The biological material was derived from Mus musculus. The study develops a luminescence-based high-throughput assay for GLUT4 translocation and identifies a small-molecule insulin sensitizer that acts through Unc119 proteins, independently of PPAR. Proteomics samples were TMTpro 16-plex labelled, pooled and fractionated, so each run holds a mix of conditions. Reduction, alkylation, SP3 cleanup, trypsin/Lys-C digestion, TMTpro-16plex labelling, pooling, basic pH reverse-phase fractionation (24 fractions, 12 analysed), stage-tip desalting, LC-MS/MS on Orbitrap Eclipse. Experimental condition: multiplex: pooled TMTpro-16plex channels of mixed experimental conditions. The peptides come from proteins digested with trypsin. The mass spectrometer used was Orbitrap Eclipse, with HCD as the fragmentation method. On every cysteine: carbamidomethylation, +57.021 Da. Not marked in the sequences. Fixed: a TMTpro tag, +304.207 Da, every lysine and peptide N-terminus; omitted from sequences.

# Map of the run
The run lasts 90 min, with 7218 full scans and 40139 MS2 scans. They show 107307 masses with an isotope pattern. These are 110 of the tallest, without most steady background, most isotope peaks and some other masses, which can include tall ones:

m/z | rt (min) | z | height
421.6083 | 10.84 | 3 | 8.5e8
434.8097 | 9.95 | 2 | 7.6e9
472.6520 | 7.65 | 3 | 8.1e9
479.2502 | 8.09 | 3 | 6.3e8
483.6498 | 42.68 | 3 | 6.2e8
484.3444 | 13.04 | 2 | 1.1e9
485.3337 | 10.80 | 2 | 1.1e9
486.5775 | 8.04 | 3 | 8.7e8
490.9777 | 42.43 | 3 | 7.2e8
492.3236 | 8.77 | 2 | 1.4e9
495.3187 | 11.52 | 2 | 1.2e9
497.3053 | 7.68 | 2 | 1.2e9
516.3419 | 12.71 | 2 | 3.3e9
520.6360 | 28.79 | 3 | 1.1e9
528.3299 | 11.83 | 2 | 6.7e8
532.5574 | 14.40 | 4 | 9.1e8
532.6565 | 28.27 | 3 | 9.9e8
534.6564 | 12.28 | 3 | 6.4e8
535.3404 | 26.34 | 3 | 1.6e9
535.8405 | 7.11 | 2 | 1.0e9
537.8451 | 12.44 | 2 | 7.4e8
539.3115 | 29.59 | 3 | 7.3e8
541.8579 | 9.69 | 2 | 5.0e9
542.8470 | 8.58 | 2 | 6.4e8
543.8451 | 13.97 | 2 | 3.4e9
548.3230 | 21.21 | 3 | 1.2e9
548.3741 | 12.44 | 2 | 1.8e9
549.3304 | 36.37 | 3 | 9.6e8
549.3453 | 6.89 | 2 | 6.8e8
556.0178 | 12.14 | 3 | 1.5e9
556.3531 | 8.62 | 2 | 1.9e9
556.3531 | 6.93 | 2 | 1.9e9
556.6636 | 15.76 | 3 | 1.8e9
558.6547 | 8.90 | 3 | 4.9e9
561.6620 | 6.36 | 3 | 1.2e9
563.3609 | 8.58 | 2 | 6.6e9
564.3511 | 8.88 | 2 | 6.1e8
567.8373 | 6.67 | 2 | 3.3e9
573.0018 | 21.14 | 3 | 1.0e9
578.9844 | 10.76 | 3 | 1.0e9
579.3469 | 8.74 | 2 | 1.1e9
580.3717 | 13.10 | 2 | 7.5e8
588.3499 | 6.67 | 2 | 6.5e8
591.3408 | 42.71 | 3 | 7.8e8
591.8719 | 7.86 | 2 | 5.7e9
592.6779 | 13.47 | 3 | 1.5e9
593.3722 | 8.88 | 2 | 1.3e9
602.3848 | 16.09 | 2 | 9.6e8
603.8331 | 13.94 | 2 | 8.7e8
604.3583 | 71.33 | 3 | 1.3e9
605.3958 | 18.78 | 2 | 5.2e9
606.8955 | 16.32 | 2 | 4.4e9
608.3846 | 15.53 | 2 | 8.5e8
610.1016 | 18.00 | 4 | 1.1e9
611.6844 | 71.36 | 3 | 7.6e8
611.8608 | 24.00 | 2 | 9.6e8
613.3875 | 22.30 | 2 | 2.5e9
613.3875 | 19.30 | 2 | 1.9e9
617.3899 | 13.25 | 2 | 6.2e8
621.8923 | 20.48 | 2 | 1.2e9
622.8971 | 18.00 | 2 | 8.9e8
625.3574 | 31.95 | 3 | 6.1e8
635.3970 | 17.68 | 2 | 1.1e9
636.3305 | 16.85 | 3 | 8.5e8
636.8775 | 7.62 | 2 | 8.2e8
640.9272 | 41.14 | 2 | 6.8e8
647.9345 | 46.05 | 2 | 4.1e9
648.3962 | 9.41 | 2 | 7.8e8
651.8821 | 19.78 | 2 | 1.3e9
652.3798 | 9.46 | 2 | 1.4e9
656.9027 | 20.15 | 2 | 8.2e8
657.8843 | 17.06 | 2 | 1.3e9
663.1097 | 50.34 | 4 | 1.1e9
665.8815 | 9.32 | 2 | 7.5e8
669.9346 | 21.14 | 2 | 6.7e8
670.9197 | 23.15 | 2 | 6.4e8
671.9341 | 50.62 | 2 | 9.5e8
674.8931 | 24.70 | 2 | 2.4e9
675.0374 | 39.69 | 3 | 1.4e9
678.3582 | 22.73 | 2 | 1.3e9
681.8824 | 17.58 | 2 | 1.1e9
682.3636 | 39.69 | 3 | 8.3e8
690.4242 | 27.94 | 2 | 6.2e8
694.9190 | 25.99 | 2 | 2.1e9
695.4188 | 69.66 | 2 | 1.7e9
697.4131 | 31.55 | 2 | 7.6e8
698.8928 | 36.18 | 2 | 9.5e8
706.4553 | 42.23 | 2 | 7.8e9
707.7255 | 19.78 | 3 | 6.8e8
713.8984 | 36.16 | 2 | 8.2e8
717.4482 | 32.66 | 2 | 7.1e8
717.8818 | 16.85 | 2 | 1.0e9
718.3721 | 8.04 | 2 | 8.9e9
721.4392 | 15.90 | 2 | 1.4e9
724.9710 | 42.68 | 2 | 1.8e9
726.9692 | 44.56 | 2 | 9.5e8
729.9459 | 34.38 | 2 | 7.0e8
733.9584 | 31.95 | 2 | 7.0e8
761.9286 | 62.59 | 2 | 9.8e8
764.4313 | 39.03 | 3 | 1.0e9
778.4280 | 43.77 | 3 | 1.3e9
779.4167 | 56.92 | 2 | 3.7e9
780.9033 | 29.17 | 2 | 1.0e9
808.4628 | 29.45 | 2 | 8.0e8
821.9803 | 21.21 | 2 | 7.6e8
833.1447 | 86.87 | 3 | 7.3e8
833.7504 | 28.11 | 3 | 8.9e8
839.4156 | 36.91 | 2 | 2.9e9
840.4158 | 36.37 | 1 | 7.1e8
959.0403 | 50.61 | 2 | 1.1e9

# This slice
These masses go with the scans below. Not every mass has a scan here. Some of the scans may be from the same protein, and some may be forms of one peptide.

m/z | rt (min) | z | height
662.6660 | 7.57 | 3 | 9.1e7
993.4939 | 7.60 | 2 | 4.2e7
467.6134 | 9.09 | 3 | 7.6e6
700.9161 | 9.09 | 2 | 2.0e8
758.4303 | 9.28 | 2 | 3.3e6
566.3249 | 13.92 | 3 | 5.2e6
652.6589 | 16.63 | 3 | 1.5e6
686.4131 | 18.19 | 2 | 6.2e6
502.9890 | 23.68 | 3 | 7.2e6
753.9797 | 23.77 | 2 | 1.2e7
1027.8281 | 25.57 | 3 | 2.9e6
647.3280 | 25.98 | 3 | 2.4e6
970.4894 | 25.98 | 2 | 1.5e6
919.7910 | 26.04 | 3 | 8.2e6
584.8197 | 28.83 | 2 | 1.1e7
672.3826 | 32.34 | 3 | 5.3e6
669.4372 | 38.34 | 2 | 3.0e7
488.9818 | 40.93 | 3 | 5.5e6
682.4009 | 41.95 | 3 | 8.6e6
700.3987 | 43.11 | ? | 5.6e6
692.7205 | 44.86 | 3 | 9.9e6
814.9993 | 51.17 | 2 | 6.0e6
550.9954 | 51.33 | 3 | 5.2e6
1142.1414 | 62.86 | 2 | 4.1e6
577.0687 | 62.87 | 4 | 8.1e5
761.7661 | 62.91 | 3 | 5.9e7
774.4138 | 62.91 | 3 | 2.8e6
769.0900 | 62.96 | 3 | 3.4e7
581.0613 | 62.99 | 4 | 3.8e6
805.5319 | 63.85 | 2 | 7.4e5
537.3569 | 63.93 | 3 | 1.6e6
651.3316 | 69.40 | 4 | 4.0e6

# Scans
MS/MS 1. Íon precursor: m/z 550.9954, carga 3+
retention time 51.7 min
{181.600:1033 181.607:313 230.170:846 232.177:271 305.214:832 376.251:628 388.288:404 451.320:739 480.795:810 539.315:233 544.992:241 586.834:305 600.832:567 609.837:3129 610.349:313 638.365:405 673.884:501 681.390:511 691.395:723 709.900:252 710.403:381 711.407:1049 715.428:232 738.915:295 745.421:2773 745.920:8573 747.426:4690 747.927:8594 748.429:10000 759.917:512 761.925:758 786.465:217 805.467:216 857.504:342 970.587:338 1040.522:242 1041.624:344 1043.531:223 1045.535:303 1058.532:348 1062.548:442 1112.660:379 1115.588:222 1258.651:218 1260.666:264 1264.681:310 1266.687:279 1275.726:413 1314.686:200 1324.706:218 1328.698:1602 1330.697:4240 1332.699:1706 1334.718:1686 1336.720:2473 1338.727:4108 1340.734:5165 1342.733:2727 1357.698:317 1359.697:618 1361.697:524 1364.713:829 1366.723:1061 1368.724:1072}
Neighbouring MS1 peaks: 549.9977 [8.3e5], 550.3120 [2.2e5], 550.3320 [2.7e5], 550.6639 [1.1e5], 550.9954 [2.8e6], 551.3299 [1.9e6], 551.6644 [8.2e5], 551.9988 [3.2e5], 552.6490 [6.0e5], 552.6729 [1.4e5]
Best match: AYAALAALEK with a sodium ion in place of a proton (+21.982 Da); the site is not settled
Confidence in the match: possible
Protein: Interleukin enhancer-binding factor 3 (Ilf3, Q9Z1X4), if the peptide is right
Fragment ions:
305.214  intact tag
376.251  b1
451.320  y1
539.315  b2
544.992  prec-18^3
610.349  b3
638.365  y9^2
681.390  b4
715.428  y3
786.465  y4
857.504  y5
970.587  y6
1041.624  y7
1112.660  y8
1275.726  y9

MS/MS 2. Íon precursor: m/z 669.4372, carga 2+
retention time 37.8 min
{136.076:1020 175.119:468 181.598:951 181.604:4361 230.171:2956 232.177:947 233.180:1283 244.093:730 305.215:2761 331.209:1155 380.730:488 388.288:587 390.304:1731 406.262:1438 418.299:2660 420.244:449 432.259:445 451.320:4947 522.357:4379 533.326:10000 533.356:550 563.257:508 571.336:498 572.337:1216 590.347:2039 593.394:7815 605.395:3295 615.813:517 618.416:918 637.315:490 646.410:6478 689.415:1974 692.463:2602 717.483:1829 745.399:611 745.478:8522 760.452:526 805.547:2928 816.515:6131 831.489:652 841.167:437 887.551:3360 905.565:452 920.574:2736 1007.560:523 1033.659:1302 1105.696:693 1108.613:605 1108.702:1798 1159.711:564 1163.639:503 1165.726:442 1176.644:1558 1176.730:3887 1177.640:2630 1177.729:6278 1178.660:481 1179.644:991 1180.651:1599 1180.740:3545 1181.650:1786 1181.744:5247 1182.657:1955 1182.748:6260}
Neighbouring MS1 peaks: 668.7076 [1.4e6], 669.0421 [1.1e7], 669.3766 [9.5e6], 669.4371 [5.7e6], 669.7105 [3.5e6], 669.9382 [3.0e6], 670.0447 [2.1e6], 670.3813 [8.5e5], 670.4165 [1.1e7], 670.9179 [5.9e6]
Best match: LDLVAAK
Confidence in the match: confident
Protein: 26S proteasome non-ATPase regulatory subunit 3 (Psmd3, P14685)
Fragment ions:
305.215  intact tag
390.304  a1
418.299  b1
451.320  y1
522.357  y2
533.326  b2
593.394  y3
618.416  a3
646.410  b3
692.463  y4
717.483  a4
745.478  b4
805.547  y5
816.515  b5
887.551  b6
920.574  y6

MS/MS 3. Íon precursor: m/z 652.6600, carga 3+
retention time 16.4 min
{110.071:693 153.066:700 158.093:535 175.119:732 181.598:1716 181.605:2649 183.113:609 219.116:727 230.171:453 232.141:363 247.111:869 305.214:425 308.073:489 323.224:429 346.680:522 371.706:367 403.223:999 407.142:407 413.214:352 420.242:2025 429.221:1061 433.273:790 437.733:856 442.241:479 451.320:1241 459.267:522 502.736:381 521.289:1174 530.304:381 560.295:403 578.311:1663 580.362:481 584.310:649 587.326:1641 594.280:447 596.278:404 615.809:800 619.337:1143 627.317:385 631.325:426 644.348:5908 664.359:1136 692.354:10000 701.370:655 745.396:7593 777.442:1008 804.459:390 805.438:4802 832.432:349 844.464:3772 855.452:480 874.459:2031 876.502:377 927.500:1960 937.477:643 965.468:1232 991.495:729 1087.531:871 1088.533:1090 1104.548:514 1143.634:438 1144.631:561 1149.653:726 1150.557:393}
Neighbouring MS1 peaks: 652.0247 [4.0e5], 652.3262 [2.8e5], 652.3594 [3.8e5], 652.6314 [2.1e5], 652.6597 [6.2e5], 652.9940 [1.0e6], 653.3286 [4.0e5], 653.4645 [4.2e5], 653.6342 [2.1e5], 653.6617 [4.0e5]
Best match: DTGNLCM(ox)VTGGANLGR
Confidence in the match: confident
Protein: Small ribosomal subunit protein eS4 (Rps4x, P62702)
Fragment ions:
158.093  y1-17
175.119  y1
219.116  int. M(ox)V-28
232.141  y2
247.111  int. M(ox)V
305.214  intact tag
308.073  int. CM(ox)
407.142  int. CM(ox)V
420.242  b1
442.241  y4-17
459.267  y4
521.289  b2
530.304  y5
560.295  b3-18
578.311  b3
587.326  y6
627.317  y7-17
631.325  prec-64^3
644.348  y7
664.359  a4
692.354  b4
745.396  y8
777.442  a5
805.438  b5
844.464  y9
927.500  y10-64
937.477  a6
965.468  b6
991.495  y10
1087.531  y11-64
1088.533  y11-64 13C

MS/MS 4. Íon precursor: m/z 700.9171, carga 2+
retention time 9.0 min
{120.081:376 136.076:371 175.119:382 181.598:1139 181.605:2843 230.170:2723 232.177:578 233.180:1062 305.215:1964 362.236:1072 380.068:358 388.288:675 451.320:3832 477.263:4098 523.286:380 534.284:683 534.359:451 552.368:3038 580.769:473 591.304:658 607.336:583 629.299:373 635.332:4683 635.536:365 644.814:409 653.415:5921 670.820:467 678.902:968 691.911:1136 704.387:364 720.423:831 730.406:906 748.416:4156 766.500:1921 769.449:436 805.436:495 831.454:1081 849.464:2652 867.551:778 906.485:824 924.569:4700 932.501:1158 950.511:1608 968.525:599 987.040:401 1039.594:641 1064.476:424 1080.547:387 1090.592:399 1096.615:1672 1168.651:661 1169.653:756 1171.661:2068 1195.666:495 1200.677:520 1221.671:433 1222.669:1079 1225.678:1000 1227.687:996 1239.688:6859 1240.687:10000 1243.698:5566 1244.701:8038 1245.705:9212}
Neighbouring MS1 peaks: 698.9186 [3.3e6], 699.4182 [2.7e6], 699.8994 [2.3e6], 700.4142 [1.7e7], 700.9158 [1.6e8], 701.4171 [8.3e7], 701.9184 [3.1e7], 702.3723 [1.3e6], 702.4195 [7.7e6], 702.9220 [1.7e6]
Best match: GDGTITTK
Confidence in the match: confident
Protein: Calmodulin-1 (Calm1, P0DP26)
Fragment ions:
305.215  intact tag
362.236  b1
451.320  y1
477.263  b2
534.284  b3
534.359  y2-18
552.368  y2
607.336  a4
635.332  b4
653.415  y3
691.911  prec-18^2
720.423  a5
730.406  b5-18
748.416  b5
766.500  y4
831.454  b6-18
849.464  b6
867.551  y5
924.569  y6
932.501  b7-18
950.511  b7
1039.594  y7

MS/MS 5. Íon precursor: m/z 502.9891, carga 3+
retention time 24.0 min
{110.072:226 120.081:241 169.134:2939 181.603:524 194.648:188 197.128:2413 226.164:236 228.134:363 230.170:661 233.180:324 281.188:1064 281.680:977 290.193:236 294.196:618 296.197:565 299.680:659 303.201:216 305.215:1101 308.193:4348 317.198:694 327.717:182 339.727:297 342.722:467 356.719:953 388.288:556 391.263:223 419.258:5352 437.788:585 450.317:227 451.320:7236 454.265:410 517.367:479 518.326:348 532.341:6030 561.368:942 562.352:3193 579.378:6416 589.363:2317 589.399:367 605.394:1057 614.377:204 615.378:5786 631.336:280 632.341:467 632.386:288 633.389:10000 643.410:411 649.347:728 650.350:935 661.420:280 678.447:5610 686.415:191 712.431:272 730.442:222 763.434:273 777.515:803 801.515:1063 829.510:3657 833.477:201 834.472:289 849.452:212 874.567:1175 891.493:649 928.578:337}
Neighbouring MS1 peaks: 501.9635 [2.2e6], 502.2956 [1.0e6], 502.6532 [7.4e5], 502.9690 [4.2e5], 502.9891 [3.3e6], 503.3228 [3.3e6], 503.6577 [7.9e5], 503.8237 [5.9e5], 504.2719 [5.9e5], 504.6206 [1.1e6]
Best match: NLTPVVQK
Confidence in the match: confident
Protein: Lysosome-associated membrane glycoprotein 2 (Lamp2, P17047)
Fragment ions:
169.134  int. PV-28
197.128  int. PV
226.164  y1^2
228.134  int. VQ
281.680  y2-17^2
290.193  y2^2
296.197  int. PVV
305.215  intact tag
339.727  y3^2
391.263  a1
419.258  b1
437.788  y5^2
451.320  y1
532.341  b2
561.368  y2-18
562.352  y2-17
579.378  y2
605.394  a3
615.378  b3-18
633.389  b3
661.420  y3-17
678.447  y3
712.431  b4-18
730.442  b4
777.515  y4
801.515  a5
829.510  b5
874.567  y5
928.578  b6

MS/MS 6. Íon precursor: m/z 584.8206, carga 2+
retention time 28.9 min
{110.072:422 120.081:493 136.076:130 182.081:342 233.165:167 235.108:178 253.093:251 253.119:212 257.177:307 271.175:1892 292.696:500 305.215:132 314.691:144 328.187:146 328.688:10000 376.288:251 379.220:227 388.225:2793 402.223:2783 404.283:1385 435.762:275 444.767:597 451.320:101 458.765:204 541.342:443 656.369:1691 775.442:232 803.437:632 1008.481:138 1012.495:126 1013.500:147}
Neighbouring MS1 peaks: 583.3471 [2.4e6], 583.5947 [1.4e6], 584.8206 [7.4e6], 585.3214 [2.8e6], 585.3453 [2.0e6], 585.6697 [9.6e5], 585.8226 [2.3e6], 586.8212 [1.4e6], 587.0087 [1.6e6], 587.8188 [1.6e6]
Best match: VHDFIAY
Confidence in the match: confident
Protein: Inhibitor of nuclear factor kappa-B kinase-interacting protein (Ikbip, Q9DBZ1)
Fragment ions:
110.072  Imm-H
120.081  Imm-F
136.076  Imm-Y
182.081  y1
235.108  y2-18
253.119  y2
305.215  intact tag
376.288  a1
402.223  b4^2
404.283  b1
458.765  b5^2
541.342  b2
656.369  b3
775.442  a4
803.437  b4

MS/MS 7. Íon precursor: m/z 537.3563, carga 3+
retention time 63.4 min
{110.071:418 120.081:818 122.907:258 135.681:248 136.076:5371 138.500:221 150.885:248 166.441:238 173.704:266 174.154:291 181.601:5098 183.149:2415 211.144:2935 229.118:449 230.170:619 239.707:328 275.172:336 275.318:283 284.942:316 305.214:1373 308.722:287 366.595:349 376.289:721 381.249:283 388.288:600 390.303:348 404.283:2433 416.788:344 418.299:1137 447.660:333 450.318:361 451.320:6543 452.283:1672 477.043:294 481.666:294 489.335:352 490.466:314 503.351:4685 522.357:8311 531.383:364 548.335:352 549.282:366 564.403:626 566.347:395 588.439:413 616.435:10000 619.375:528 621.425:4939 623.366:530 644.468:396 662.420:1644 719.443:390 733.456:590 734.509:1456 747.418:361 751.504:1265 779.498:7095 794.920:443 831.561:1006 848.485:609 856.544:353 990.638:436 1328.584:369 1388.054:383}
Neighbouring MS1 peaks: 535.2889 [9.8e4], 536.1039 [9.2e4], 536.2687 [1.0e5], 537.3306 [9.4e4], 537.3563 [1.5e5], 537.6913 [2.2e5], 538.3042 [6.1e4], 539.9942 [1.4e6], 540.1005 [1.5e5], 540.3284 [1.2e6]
Best match: VVLYPLVAK
Confidence in the match: confident
Protein: AH receptor-interacting protein (Aip, O08915)
Fragment ions:
136.076  Imm-Y
183.149  int. PL-28
211.144  int. PL
305.214  intact tag
376.289  a1
381.249  int. PLVA
404.283  b1
451.320  y1
503.351  b2
522.357  y2
588.439  a3
616.435  b3
621.425  y3
734.509  y4
751.504  a4
779.498  b4
831.561  y5

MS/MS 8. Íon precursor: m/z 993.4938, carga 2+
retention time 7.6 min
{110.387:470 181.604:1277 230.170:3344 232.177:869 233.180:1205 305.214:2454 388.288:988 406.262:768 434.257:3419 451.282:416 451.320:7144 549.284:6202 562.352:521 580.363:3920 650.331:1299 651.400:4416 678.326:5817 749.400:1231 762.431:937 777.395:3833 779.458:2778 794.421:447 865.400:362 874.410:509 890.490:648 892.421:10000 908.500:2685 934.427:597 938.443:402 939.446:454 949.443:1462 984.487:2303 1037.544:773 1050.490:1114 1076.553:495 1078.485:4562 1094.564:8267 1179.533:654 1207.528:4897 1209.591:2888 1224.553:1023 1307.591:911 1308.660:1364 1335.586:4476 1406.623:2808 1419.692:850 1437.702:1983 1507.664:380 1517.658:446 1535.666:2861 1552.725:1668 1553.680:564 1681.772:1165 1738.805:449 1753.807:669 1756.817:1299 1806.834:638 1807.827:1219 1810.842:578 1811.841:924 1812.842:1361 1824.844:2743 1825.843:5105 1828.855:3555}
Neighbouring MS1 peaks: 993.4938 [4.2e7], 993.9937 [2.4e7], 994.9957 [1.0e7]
Best match: EDEVDGEEQAEK
Confidence in the match: confident
Protein: Craniofacial development protein 1 (Cfdp1, O88271)
Fragment ions:
305.214  intact tag
406.262  a1
434.257  b1
451.320  y1
549.284  b2
562.352  y2-18
580.363  y2
650.331  a3
651.400  y3
678.326  b3
749.400  a4
762.431  y4-17
777.395  b4
779.458  y4
874.410  b5-18
890.490  y5-18
892.421  b5
908.500  y5
949.443  b6
984.487  prec-18^2
1037.544  y6
1050.490  a7
1076.553  y7-18
1078.485  b7
1094.564  y7
1179.533  a8
1207.528  b8
1209.591  y8
1307.591  a9
1308.660  y9
1335.586  b9
1406.623  b10
1419.692  y10-18
1437.702  y10
1507.664  a11
1517.658  b11-18
1535.666  b11
1552.725  y11

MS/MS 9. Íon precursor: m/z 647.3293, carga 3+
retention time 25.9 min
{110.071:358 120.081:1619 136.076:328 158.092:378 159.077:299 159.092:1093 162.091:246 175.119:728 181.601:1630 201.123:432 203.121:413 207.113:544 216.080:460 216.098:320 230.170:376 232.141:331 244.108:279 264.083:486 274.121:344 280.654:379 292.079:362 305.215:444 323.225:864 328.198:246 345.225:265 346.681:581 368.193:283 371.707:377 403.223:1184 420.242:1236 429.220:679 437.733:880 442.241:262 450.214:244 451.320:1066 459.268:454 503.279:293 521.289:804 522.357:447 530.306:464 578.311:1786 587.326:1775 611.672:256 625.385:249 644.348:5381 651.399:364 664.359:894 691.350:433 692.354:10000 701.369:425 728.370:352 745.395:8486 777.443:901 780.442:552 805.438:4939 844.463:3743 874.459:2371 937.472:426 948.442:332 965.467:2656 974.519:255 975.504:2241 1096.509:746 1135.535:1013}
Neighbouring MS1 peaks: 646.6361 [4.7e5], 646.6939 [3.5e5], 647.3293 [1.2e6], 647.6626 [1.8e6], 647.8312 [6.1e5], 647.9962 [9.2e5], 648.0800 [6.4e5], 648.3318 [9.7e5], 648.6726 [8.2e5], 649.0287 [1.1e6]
Against scan 3, the neutral mass is about 15.99 Da lighter. Shared peaks include scan 3's y1, y2, y4, y5, y6, y7, y8 and y9. Shifted by that mass: that scan's y10 to 975.504.
Best match: DTGNLCMVTGGANLGR
Confidence in the match: confident
Protein: Small ribosomal subunit protein eS4 (Rps4x, P62702)
Fragment ions:
158.092  y1-17
159.077  int. TG
175.119  y1
201.123  int. VT
216.098  int. TGG
232.141  y2
264.083  int. CM-28
274.121  int. LC
292.079  int. CM
305.215  intact tag
328.198  y3-17
345.225  y3
420.242  b1
442.241  y4-17
459.268  y4
503.279  b2-18
521.289  b2
530.306  y5
578.311  b3
587.326  y6
644.348  y7
664.359  a4
692.354  b4
728.370  y8-17
745.395  y8
777.443  a5
805.438  b5
844.463  y9
937.472  a6
948.442  b6-17
965.467  b6
975.504  y10
1096.509  b7
1135.535  y11

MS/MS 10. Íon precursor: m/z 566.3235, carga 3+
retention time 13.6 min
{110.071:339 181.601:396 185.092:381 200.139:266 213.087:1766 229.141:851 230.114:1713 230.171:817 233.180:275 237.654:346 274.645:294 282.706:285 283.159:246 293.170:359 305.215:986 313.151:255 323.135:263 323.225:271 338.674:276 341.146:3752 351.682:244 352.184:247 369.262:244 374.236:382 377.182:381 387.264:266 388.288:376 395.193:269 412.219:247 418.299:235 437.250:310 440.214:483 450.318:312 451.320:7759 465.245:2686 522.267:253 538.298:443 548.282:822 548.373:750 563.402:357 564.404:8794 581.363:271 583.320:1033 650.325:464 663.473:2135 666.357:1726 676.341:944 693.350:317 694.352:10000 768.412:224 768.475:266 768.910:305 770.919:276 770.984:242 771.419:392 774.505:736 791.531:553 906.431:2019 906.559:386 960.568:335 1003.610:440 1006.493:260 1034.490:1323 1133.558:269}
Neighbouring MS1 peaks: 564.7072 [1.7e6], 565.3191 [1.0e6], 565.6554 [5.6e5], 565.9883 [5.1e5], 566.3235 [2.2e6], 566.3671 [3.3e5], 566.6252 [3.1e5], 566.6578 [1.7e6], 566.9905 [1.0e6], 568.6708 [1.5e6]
Best match: CTQPDQVIK
Confidence in the match: confident
Protein: WD repeat-containing protein 48 (Wdr48, Q8BH57)
Fragment ions:
185.092  int. PD-28
213.087  int. PD
230.114  int. TQ
282.706  y2^2
305.215  intact tag
341.146  int. QPD
437.250  a1
440.214  int. PDQV
451.320  y1
465.245  b1
538.298  a2
548.282  b2-18
564.404  y2
663.473  y3
666.357  a3
676.341  b3-18
694.352  b3
774.505  y4-17
791.531  y4
906.431  b5
906.559  y5
1003.610  y6
1006.493  a6
1034.490  b6
1133.558  b7

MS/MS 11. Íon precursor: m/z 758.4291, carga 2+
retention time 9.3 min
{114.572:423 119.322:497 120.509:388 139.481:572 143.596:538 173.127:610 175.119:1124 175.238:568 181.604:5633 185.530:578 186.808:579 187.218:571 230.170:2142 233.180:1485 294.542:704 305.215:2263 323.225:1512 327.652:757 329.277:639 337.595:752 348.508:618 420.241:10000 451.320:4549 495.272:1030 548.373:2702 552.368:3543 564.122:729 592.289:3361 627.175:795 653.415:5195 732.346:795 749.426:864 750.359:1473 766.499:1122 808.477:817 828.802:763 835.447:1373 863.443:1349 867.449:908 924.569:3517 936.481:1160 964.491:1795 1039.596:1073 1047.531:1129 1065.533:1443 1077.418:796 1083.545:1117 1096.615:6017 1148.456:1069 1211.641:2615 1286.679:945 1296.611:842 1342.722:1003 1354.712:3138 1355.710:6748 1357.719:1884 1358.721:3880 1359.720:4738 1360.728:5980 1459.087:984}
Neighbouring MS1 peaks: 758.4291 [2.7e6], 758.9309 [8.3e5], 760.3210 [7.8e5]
Relative to scan 4, this peptide measures about 115.02 Da heavier. The peaks in common include that scan's y1, y2, y3, y4, y6 and y7. Shifted by that mass: that scan's b2 to 592.289 (b3 here), b4 to 750.359 (b5 here), b5 to 863.443 (b6 here), b6 to 964.491 (b7 here), b7 to 1065.533 (b8 here).
Best match: DGDGTITTK
Confidence in the match: confident
Protein: Calmodulin-1 (Calm1, P0DP26)
Fragment ions:
305.215  intact tag
420.241  b1
451.320  y1
552.368  y2
592.289  b3
653.415  y3
732.346  b5-18
749.426  prec-18^2
750.359  b5
766.499  y4
835.447  a6
863.443  b6
924.569  y6
964.491  b7
1039.596  y7
1047.531  b8-18
1065.533  b8
1096.615  y8

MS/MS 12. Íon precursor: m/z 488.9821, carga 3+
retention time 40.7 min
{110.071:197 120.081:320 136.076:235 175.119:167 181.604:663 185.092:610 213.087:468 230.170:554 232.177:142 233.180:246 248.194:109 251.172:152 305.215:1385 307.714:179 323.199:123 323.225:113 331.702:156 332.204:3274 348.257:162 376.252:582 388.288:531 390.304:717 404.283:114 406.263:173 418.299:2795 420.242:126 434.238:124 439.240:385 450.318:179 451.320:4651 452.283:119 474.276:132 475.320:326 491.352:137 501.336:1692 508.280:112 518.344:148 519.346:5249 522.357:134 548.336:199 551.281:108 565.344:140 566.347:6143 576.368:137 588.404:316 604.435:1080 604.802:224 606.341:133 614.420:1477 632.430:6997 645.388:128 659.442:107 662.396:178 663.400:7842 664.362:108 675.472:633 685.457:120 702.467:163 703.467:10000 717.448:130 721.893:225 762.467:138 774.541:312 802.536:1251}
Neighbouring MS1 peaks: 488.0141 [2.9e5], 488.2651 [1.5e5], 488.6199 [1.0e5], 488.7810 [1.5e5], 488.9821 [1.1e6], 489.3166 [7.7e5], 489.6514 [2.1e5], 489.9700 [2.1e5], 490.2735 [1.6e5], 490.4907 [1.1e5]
Best match: ITIAVPDK
Confidence in the match: confident
Protein: Lysosome-associated membrane glycoprotein 2 (Lamp2, P17047)
Fragment ions:
185.092  int. PD-28
213.087  int. PD
305.215  intact tag
323.199  y3-18^2
332.204  y3^2
390.304  a1
418.299  b1
451.320  y1
491.352  a2
501.336  b2-18
519.346  b2
548.336  y2-18
566.347  y2
604.435  a3
614.420  b3-18
632.430  b3
645.388  y3-18
663.400  y3
675.472  a4
685.457  b4-18
703.467  b4
762.467  y4
774.541  a5
802.536  b5

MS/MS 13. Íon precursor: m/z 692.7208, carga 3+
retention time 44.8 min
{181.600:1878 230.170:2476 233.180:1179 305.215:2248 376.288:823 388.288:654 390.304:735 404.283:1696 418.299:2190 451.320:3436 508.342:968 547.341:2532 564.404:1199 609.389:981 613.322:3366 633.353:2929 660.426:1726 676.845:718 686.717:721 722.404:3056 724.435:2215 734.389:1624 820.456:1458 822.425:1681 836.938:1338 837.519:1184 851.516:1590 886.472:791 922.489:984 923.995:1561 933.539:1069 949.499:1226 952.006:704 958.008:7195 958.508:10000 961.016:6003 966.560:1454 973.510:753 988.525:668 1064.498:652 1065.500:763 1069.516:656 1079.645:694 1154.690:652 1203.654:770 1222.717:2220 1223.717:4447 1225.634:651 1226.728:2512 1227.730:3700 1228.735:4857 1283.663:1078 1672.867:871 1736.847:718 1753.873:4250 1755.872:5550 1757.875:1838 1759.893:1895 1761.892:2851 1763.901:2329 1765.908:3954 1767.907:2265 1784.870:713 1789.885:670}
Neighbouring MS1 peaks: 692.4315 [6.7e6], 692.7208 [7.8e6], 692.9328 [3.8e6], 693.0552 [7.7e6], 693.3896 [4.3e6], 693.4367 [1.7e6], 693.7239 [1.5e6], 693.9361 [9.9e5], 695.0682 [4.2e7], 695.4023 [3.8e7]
Best match: VNDTIQIDLETGK and a sodium ion in place of a proton (+21.982 Da), position not fixed by the fragments
Confidence in the match: probable
Protein: Small ribosomal subunit protein eS4 (Rps4x, P62702)
Fragment ions:
305.215  intact tag
376.288  a1
404.283  b1
451.320  y1
508.342  y2
609.389  y3
633.353  b3
686.717  prec-18^3
722.404  y10^2
836.938  y12^2
851.516  y5
988.525  y6
1225.634  b8
1672.867  y12

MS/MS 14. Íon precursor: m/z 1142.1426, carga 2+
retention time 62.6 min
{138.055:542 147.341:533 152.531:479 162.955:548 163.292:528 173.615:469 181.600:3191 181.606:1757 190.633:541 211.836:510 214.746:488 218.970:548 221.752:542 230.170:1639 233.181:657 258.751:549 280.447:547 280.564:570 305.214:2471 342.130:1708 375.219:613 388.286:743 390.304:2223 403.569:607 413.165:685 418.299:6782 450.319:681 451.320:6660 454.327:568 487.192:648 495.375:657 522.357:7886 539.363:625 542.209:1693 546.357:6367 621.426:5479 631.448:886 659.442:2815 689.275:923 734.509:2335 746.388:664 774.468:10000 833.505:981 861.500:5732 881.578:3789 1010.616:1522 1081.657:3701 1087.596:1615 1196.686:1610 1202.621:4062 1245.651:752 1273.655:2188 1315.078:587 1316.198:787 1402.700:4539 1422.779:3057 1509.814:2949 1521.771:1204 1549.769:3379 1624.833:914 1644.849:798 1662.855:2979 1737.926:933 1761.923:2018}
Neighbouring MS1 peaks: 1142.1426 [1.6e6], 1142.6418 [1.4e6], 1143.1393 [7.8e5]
Best match: LQLDSPEDAEFIVAK
Confidence in the match: confident
Protein: 26S proteasome non-ATPase regulatory subunit 3 (Psmd3, P14685)
Fragment ions:
305.214  intact tag
342.130  int. PED
390.304  a1
413.165  int. PEDA
418.299  b1
451.320  y1
522.357  y2
542.209  int. PEDAE
546.357  b2
621.426  y3
631.448  a3
659.442  b3
689.275  int. PEDAEF
734.509  y4
774.468  b4
833.505  a5
861.500  b5
881.578  y5
1010.616  y6
1081.657  y7
1087.596  b7
1196.686  y8
1202.621  b8
1273.655  b9
1402.700  b10
1422.779  y10
1509.814  y11
1521.771  a11
1549.769  b11
1624.833  y12
1644.849  b12-18
1662.855  b12
1737.926  y13
1761.923  b13

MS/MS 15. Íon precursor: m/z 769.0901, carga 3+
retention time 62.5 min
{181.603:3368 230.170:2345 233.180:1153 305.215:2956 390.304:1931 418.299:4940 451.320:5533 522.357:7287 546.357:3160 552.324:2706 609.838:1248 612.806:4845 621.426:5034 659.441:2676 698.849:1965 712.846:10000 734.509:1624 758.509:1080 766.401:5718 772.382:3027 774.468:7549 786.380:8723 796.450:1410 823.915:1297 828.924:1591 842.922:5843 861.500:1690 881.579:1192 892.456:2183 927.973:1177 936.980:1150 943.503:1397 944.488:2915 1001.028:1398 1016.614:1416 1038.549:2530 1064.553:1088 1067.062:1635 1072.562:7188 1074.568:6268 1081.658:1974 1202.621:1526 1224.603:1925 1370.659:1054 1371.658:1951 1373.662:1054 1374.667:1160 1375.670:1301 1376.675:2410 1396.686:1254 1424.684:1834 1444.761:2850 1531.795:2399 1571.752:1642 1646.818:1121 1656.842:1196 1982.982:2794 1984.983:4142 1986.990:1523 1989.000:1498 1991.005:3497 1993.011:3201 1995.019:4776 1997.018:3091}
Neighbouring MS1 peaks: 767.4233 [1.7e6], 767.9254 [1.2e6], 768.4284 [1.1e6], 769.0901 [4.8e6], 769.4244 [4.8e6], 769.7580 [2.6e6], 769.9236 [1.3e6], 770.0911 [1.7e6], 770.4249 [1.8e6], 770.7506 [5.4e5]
Compared with scan 14, the neutral mass is about 21.98 Da heavier. The peaks in common include that scan's b4, b5, y1, y2, y3, y4, y5 and y7. Moved by the same mass: that scan's b8 to 1224.603, b10 to 1424.684, b11 to 1571.752, y10 to 1444.761, y11 to 1531.795.
Best match: LQLDSPEDAEFIVAK with a sodium ion in place of a proton (+21.982 Da) (unlocalised)
Confidence in the match: probable
Protein: 26S proteasome non-ATPase regulatory subunit 3 (Psmd3, P14685)
Fragment ions:
305.215  intact tag
390.304  a1
418.299  b1
451.320  y1
522.357  y2
546.357  b2
621.426  y3
659.441  b3
734.509  y4
766.401  y11^2
774.468  b4
823.915  y12^2
861.500  b5
881.579  y5
944.488  y14^2
1081.658  y7
1224.603  b8
1396.686  a10
1424.684  b10
1444.761  y10
1531.795  y11
1571.752  b11
1646.818  y12

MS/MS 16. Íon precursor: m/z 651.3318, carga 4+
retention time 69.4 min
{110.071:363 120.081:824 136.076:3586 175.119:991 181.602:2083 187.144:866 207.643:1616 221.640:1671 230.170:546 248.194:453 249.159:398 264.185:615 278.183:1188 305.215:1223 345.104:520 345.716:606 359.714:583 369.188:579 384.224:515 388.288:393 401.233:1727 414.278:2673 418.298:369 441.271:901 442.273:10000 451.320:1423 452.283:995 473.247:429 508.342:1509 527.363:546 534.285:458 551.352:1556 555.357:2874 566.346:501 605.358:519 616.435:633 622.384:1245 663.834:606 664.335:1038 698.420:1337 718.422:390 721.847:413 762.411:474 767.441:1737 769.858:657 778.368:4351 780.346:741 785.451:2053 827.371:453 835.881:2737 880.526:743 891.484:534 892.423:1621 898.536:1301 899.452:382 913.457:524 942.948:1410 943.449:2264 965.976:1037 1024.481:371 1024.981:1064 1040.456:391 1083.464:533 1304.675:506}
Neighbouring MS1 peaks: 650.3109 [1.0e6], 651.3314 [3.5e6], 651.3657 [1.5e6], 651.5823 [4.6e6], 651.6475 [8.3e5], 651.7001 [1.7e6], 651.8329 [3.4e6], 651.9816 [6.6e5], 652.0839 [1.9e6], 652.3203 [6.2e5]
Best match: none found

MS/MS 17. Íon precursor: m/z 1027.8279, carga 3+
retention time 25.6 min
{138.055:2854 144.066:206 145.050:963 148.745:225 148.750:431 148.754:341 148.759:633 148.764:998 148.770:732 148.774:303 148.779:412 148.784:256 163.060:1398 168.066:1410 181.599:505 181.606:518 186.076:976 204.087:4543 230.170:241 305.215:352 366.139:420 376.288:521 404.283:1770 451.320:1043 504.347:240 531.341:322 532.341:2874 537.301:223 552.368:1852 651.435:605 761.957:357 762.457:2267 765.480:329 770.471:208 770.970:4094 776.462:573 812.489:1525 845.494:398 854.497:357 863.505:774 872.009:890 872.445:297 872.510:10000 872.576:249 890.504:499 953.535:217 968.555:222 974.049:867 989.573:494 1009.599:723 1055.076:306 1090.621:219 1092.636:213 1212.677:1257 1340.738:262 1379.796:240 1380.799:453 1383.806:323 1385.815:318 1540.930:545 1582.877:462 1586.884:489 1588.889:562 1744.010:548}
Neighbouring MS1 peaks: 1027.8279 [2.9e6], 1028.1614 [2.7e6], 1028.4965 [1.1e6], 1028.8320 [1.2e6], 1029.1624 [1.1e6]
Best match: VQPFN(HexNAc2Hex7)VTK
Confidence in the match: probable
Protein: Lysosome-associated membrane glycoprotein 2 (Lamp2, P17047)
Fragment ions:
138.055  HexNAc fragment oxonium
144.066  HexNAc fragment oxonium
168.066  HexNAc-2H2O oxonium
186.076  HexNAc-H2O oxonium
204.087  HexNAc oxonium
305.215  intact tag
366.139  HexHexNAc oxonium
376.288  a1
404.283  b1
451.320  y1
504.347  a2
532.341  b2
552.368  y2
651.435  y3
765.480  y4
770.970  Y0^2
776.462  b4
890.504  b5
974.049  Y2^2
989.573  b6
1009.599  y6
1055.076  Y3^2
1090.621  b7
1540.930  Y0
1744.010  Y1

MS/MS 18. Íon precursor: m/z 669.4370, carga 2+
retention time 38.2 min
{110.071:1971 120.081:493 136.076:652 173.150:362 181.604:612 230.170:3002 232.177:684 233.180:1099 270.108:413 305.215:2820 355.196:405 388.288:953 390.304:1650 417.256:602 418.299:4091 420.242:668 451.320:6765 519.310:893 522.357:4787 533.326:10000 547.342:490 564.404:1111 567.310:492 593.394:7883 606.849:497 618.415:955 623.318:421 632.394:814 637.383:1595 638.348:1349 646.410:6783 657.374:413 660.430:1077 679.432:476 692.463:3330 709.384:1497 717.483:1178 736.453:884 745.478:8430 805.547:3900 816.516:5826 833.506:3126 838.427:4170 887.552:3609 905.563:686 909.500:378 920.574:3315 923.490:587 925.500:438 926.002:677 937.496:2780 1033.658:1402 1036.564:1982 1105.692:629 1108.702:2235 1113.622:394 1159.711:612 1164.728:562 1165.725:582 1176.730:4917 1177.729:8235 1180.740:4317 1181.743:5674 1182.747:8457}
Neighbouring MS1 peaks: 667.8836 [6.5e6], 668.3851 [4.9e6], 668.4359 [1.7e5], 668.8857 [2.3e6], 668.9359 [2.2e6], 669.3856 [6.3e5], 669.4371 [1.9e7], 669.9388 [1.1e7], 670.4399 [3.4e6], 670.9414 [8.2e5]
Same precursor as scan 2 and at about the same time. The peaks in common include scan 2's b5, b6, y1, y2, y3, y4, y5 and y6.
Best match: LDLVAAK
Confidence in the match: confident
Protein: 26S proteasome non-ATPase regulatory subunit 3 (Psmd3, P14685)
Fragment ions:
305.215  intact tag
390.304  a1
418.299  b1
451.320  y1
522.357  y2
533.326  b2
593.394  y3
618.415  a3
646.410  b3
660.430  prec-18^2
692.463  y4
717.483  a4
745.478  b4
805.547  y5
816.516  b5
887.552  b6
920.574  y6

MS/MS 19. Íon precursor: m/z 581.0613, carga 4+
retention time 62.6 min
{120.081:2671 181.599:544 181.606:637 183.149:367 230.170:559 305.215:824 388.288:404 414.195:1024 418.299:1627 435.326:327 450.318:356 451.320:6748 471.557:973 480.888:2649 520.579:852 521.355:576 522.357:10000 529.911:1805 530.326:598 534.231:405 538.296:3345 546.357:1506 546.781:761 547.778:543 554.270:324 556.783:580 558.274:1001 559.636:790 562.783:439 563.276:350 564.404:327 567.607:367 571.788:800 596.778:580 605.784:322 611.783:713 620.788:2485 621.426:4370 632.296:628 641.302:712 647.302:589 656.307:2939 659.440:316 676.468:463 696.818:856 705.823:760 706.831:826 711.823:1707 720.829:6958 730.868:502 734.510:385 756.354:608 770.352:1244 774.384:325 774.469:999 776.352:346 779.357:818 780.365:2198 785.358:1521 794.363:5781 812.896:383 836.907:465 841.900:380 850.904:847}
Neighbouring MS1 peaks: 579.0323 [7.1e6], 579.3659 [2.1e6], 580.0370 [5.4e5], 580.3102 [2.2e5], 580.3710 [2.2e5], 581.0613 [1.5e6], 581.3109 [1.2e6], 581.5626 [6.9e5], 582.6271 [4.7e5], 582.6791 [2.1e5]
Compared with scan 14, this peptide measures about 37.95 Da heavier. Recurring here: scan 14's b1, b2, b3, b4, y1, y2, y3 and y4.
Best match: LQLDSPEDAEFIVAK and a calcium ion in place of two protons (+37.947 Da), position not fixed by the fragments
Confidence in the match: probable
Protein: 26S proteasome non-ATPase regulatory subunit 3 (Psmd3, P14685)
Fragment ions:
120.081  Imm-F
305.215  intact tag
418.299  b1
451.320  y1
522.357  y2
546.357  b2
621.426  y3
659.440  b3
730.868  y10^2
734.510  y4
774.384  y11^2
774.469  b4

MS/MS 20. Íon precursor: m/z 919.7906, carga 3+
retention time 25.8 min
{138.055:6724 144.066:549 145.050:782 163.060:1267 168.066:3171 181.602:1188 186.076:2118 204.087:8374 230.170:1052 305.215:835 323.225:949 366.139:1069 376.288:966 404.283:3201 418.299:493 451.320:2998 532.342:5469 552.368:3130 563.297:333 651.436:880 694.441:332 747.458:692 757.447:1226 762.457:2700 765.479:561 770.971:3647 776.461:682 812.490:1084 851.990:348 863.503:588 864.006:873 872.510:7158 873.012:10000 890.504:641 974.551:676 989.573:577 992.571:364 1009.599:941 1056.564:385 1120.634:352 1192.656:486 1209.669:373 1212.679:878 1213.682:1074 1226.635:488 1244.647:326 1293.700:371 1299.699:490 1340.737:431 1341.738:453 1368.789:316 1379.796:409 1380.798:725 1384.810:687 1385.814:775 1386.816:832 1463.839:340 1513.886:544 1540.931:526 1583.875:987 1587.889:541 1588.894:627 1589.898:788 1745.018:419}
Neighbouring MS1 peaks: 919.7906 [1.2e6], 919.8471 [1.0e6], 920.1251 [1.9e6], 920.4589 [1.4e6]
Best match: unknown

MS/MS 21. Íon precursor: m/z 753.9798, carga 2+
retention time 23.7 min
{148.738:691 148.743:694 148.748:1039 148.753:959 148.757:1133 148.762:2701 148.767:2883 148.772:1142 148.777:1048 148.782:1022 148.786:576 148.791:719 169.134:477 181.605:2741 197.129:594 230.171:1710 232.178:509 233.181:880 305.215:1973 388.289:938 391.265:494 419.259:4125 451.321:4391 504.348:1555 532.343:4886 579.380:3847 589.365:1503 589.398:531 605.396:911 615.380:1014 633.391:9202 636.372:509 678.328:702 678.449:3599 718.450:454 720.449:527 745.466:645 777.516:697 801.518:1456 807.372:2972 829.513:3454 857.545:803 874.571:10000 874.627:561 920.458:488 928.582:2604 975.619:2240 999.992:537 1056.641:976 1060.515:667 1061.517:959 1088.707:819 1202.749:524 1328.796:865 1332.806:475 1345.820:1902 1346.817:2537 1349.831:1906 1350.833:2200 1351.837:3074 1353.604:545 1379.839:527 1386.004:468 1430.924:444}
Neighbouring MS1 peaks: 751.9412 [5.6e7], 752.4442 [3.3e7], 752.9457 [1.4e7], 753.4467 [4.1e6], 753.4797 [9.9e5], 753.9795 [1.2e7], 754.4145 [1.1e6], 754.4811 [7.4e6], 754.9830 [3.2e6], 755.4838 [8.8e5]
The same neutral mass as scan 5, in a different charge state and at about the same time. Recurring here: scan 5's b3, b5, b6, y1, y2, y3, y4 and y5.
Best match: NLTPVVQK
Confidence in the match: confident
Protein: Lysosome-associated membrane glycoprotein 2 (Lamp2, P17047)
Fragment ions:
169.134  int. PV-28
197.129  int. PV
305.215  intact tag
391.265  a1
419.259  b1
451.321  y1
504.348  a2
532.343  b2
579.380  y2
605.396  a3
615.380  b3-18
633.391  b3
678.449  y3
745.466  prec-17^2
777.516  y4
801.518  a5
829.513  b5
857.545  y5-17
874.571  y5
928.582  b6
975.619  y6
1056.641  b7
1088.707  y7

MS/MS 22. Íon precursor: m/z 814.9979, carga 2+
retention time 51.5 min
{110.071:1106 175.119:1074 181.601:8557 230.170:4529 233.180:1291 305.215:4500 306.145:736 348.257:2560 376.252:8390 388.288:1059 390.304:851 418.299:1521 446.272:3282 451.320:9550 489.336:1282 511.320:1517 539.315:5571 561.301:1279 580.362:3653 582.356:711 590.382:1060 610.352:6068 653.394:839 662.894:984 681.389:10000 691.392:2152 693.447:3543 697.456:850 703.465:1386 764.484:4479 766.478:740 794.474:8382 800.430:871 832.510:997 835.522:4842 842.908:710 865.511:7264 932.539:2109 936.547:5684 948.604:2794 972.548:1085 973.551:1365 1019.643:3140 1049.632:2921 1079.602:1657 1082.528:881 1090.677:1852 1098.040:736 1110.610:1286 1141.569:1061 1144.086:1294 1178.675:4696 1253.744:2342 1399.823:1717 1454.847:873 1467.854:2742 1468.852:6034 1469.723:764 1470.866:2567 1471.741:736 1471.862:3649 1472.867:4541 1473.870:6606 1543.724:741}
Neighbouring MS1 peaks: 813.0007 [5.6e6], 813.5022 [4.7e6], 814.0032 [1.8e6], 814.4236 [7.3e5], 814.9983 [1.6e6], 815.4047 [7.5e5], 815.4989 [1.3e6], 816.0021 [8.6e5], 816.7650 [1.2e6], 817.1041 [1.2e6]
Best match: AYAALAALEK
Confidence in the match: confident
Protein: Interleukin enhancer-binding factor 3 (Ilf3, Q9Z1X4)
Fragment ions:
305.215  intact tag
306.145  int. YAA
348.257  a1
376.252  b1
451.320  y1
511.320  a2
539.315  b2
580.362  y2
582.356  a3
610.352  b3
653.394  a4
681.389  b4
693.447  y3
764.484  y4
766.478  a5
794.474  b5
835.522  y5
865.511  b6
936.547  b7
948.604  y6
1019.643  y7
1049.632  b8
1090.677  y8
1178.675  b9
1253.744  y9

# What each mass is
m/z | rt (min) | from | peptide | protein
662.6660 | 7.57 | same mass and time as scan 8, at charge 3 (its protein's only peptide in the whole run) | EDEVDGEEQAEK | Cfdp1 (rests on one peptide)
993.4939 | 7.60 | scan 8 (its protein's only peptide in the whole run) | EDEVDGEEQAEK | Cfdp1 (rests on one peptide)
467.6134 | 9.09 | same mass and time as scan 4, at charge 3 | GDGTITTK | Calm1
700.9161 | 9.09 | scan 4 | GDGTITTK | Calm1
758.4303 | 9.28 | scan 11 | DGDGTITTK | Calm1
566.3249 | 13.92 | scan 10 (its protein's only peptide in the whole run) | CTQPDQVIK | Wdr48 (rests on one peptide)
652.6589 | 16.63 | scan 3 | DTGNLCM(ox)VTGGANLGR | Rps4x
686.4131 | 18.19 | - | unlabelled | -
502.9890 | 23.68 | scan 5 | NLTPVVQK | Lamp2
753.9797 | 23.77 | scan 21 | NLTPVVQK | Lamp2
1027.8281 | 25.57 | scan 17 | VQPFN(HexNAc2Hex7)VTK | Lamp2
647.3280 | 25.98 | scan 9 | DTGNLCMVTGGANLGR | Rps4x
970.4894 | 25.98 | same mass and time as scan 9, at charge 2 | DTGNLCMVTGGANLGR | Rps4x
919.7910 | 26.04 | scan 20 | unlabelled | -
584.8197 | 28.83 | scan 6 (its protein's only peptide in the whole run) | VHDFIAY | Ikbip (rests on one peptide)
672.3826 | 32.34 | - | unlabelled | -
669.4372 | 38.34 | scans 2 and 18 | LDLVAAK | Psmd3
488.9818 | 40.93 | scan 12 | ITIAVPDK | Lamp2
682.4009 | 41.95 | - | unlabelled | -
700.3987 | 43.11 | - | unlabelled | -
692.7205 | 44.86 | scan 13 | VNDTIQIDLETGK + a sodium ion in place of a proton (+21.982 Da) (site open) | Rps4x
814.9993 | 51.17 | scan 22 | AYAALAALEK | Ilf3
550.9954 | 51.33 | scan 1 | AYAALAALEK with a sodium ion in place of a proton (+21.982 Da); the site is not settled (only a guess) | Ilf3, if the peptide is right
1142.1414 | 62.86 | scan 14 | LQLDSPEDAEFIVAK | Psmd3
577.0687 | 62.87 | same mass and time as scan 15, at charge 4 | LQLDSPEDAEFIVAK and a sodium ion in place of a proton (+21.982 Da), position not fixed by the fragments | Psmd3
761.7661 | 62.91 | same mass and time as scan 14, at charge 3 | LQLDSPEDAEFIVAK | Psmd3
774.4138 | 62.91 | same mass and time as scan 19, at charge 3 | LQLDSPEDAEFIVAK with a calcium ion in place of two protons (+37.947 Da) (unlocalised) | Psmd3
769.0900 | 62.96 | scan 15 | LQLDSPEDAEFIVAK and a sodium ion in place of a proton (+21.982 Da), position not fixed by the fragments | Psmd3
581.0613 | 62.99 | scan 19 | LQLDSPEDAEFIVAK with a calcium ion in place of two protons (+37.947 Da) (unlocalised) | Psmd3
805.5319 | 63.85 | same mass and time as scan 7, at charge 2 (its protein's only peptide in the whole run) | VVLYPLVAK | Aip (rests on one peptide)
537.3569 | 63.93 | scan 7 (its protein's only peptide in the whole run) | VVLYPLVAK | Aip (rests on one peptide)
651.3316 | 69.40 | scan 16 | unlabelled | -

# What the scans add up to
- Scans 2, 14, 15, 18 and 19: 2 peptides of 26S proteasome non-ATPase regulatory subunit 3 (Psmd3, P14685). These scans cover residues 199-205 and 422-436 of its 530 residues.
- Scans 3, 9 and 13: 2 peptides of Small ribosomal subunit protein eS4 (Rps4x, P62702). These scans cover residues 156-168 and 176-191 of its 263 residues.
- Scans 4 and 11: 2 peptides of Calmodulin-1 (Calm1, P0DP26). These scans cover residues 23-31 of its 149 residues.
- Scans 5, 12, 17 and 21: 3 peptides of Lysosome-associated membrane glycoprotein 2 (Lamp2, P17047). These scans cover residues 60-67, 156-163 and 357-364 of its 415 residues.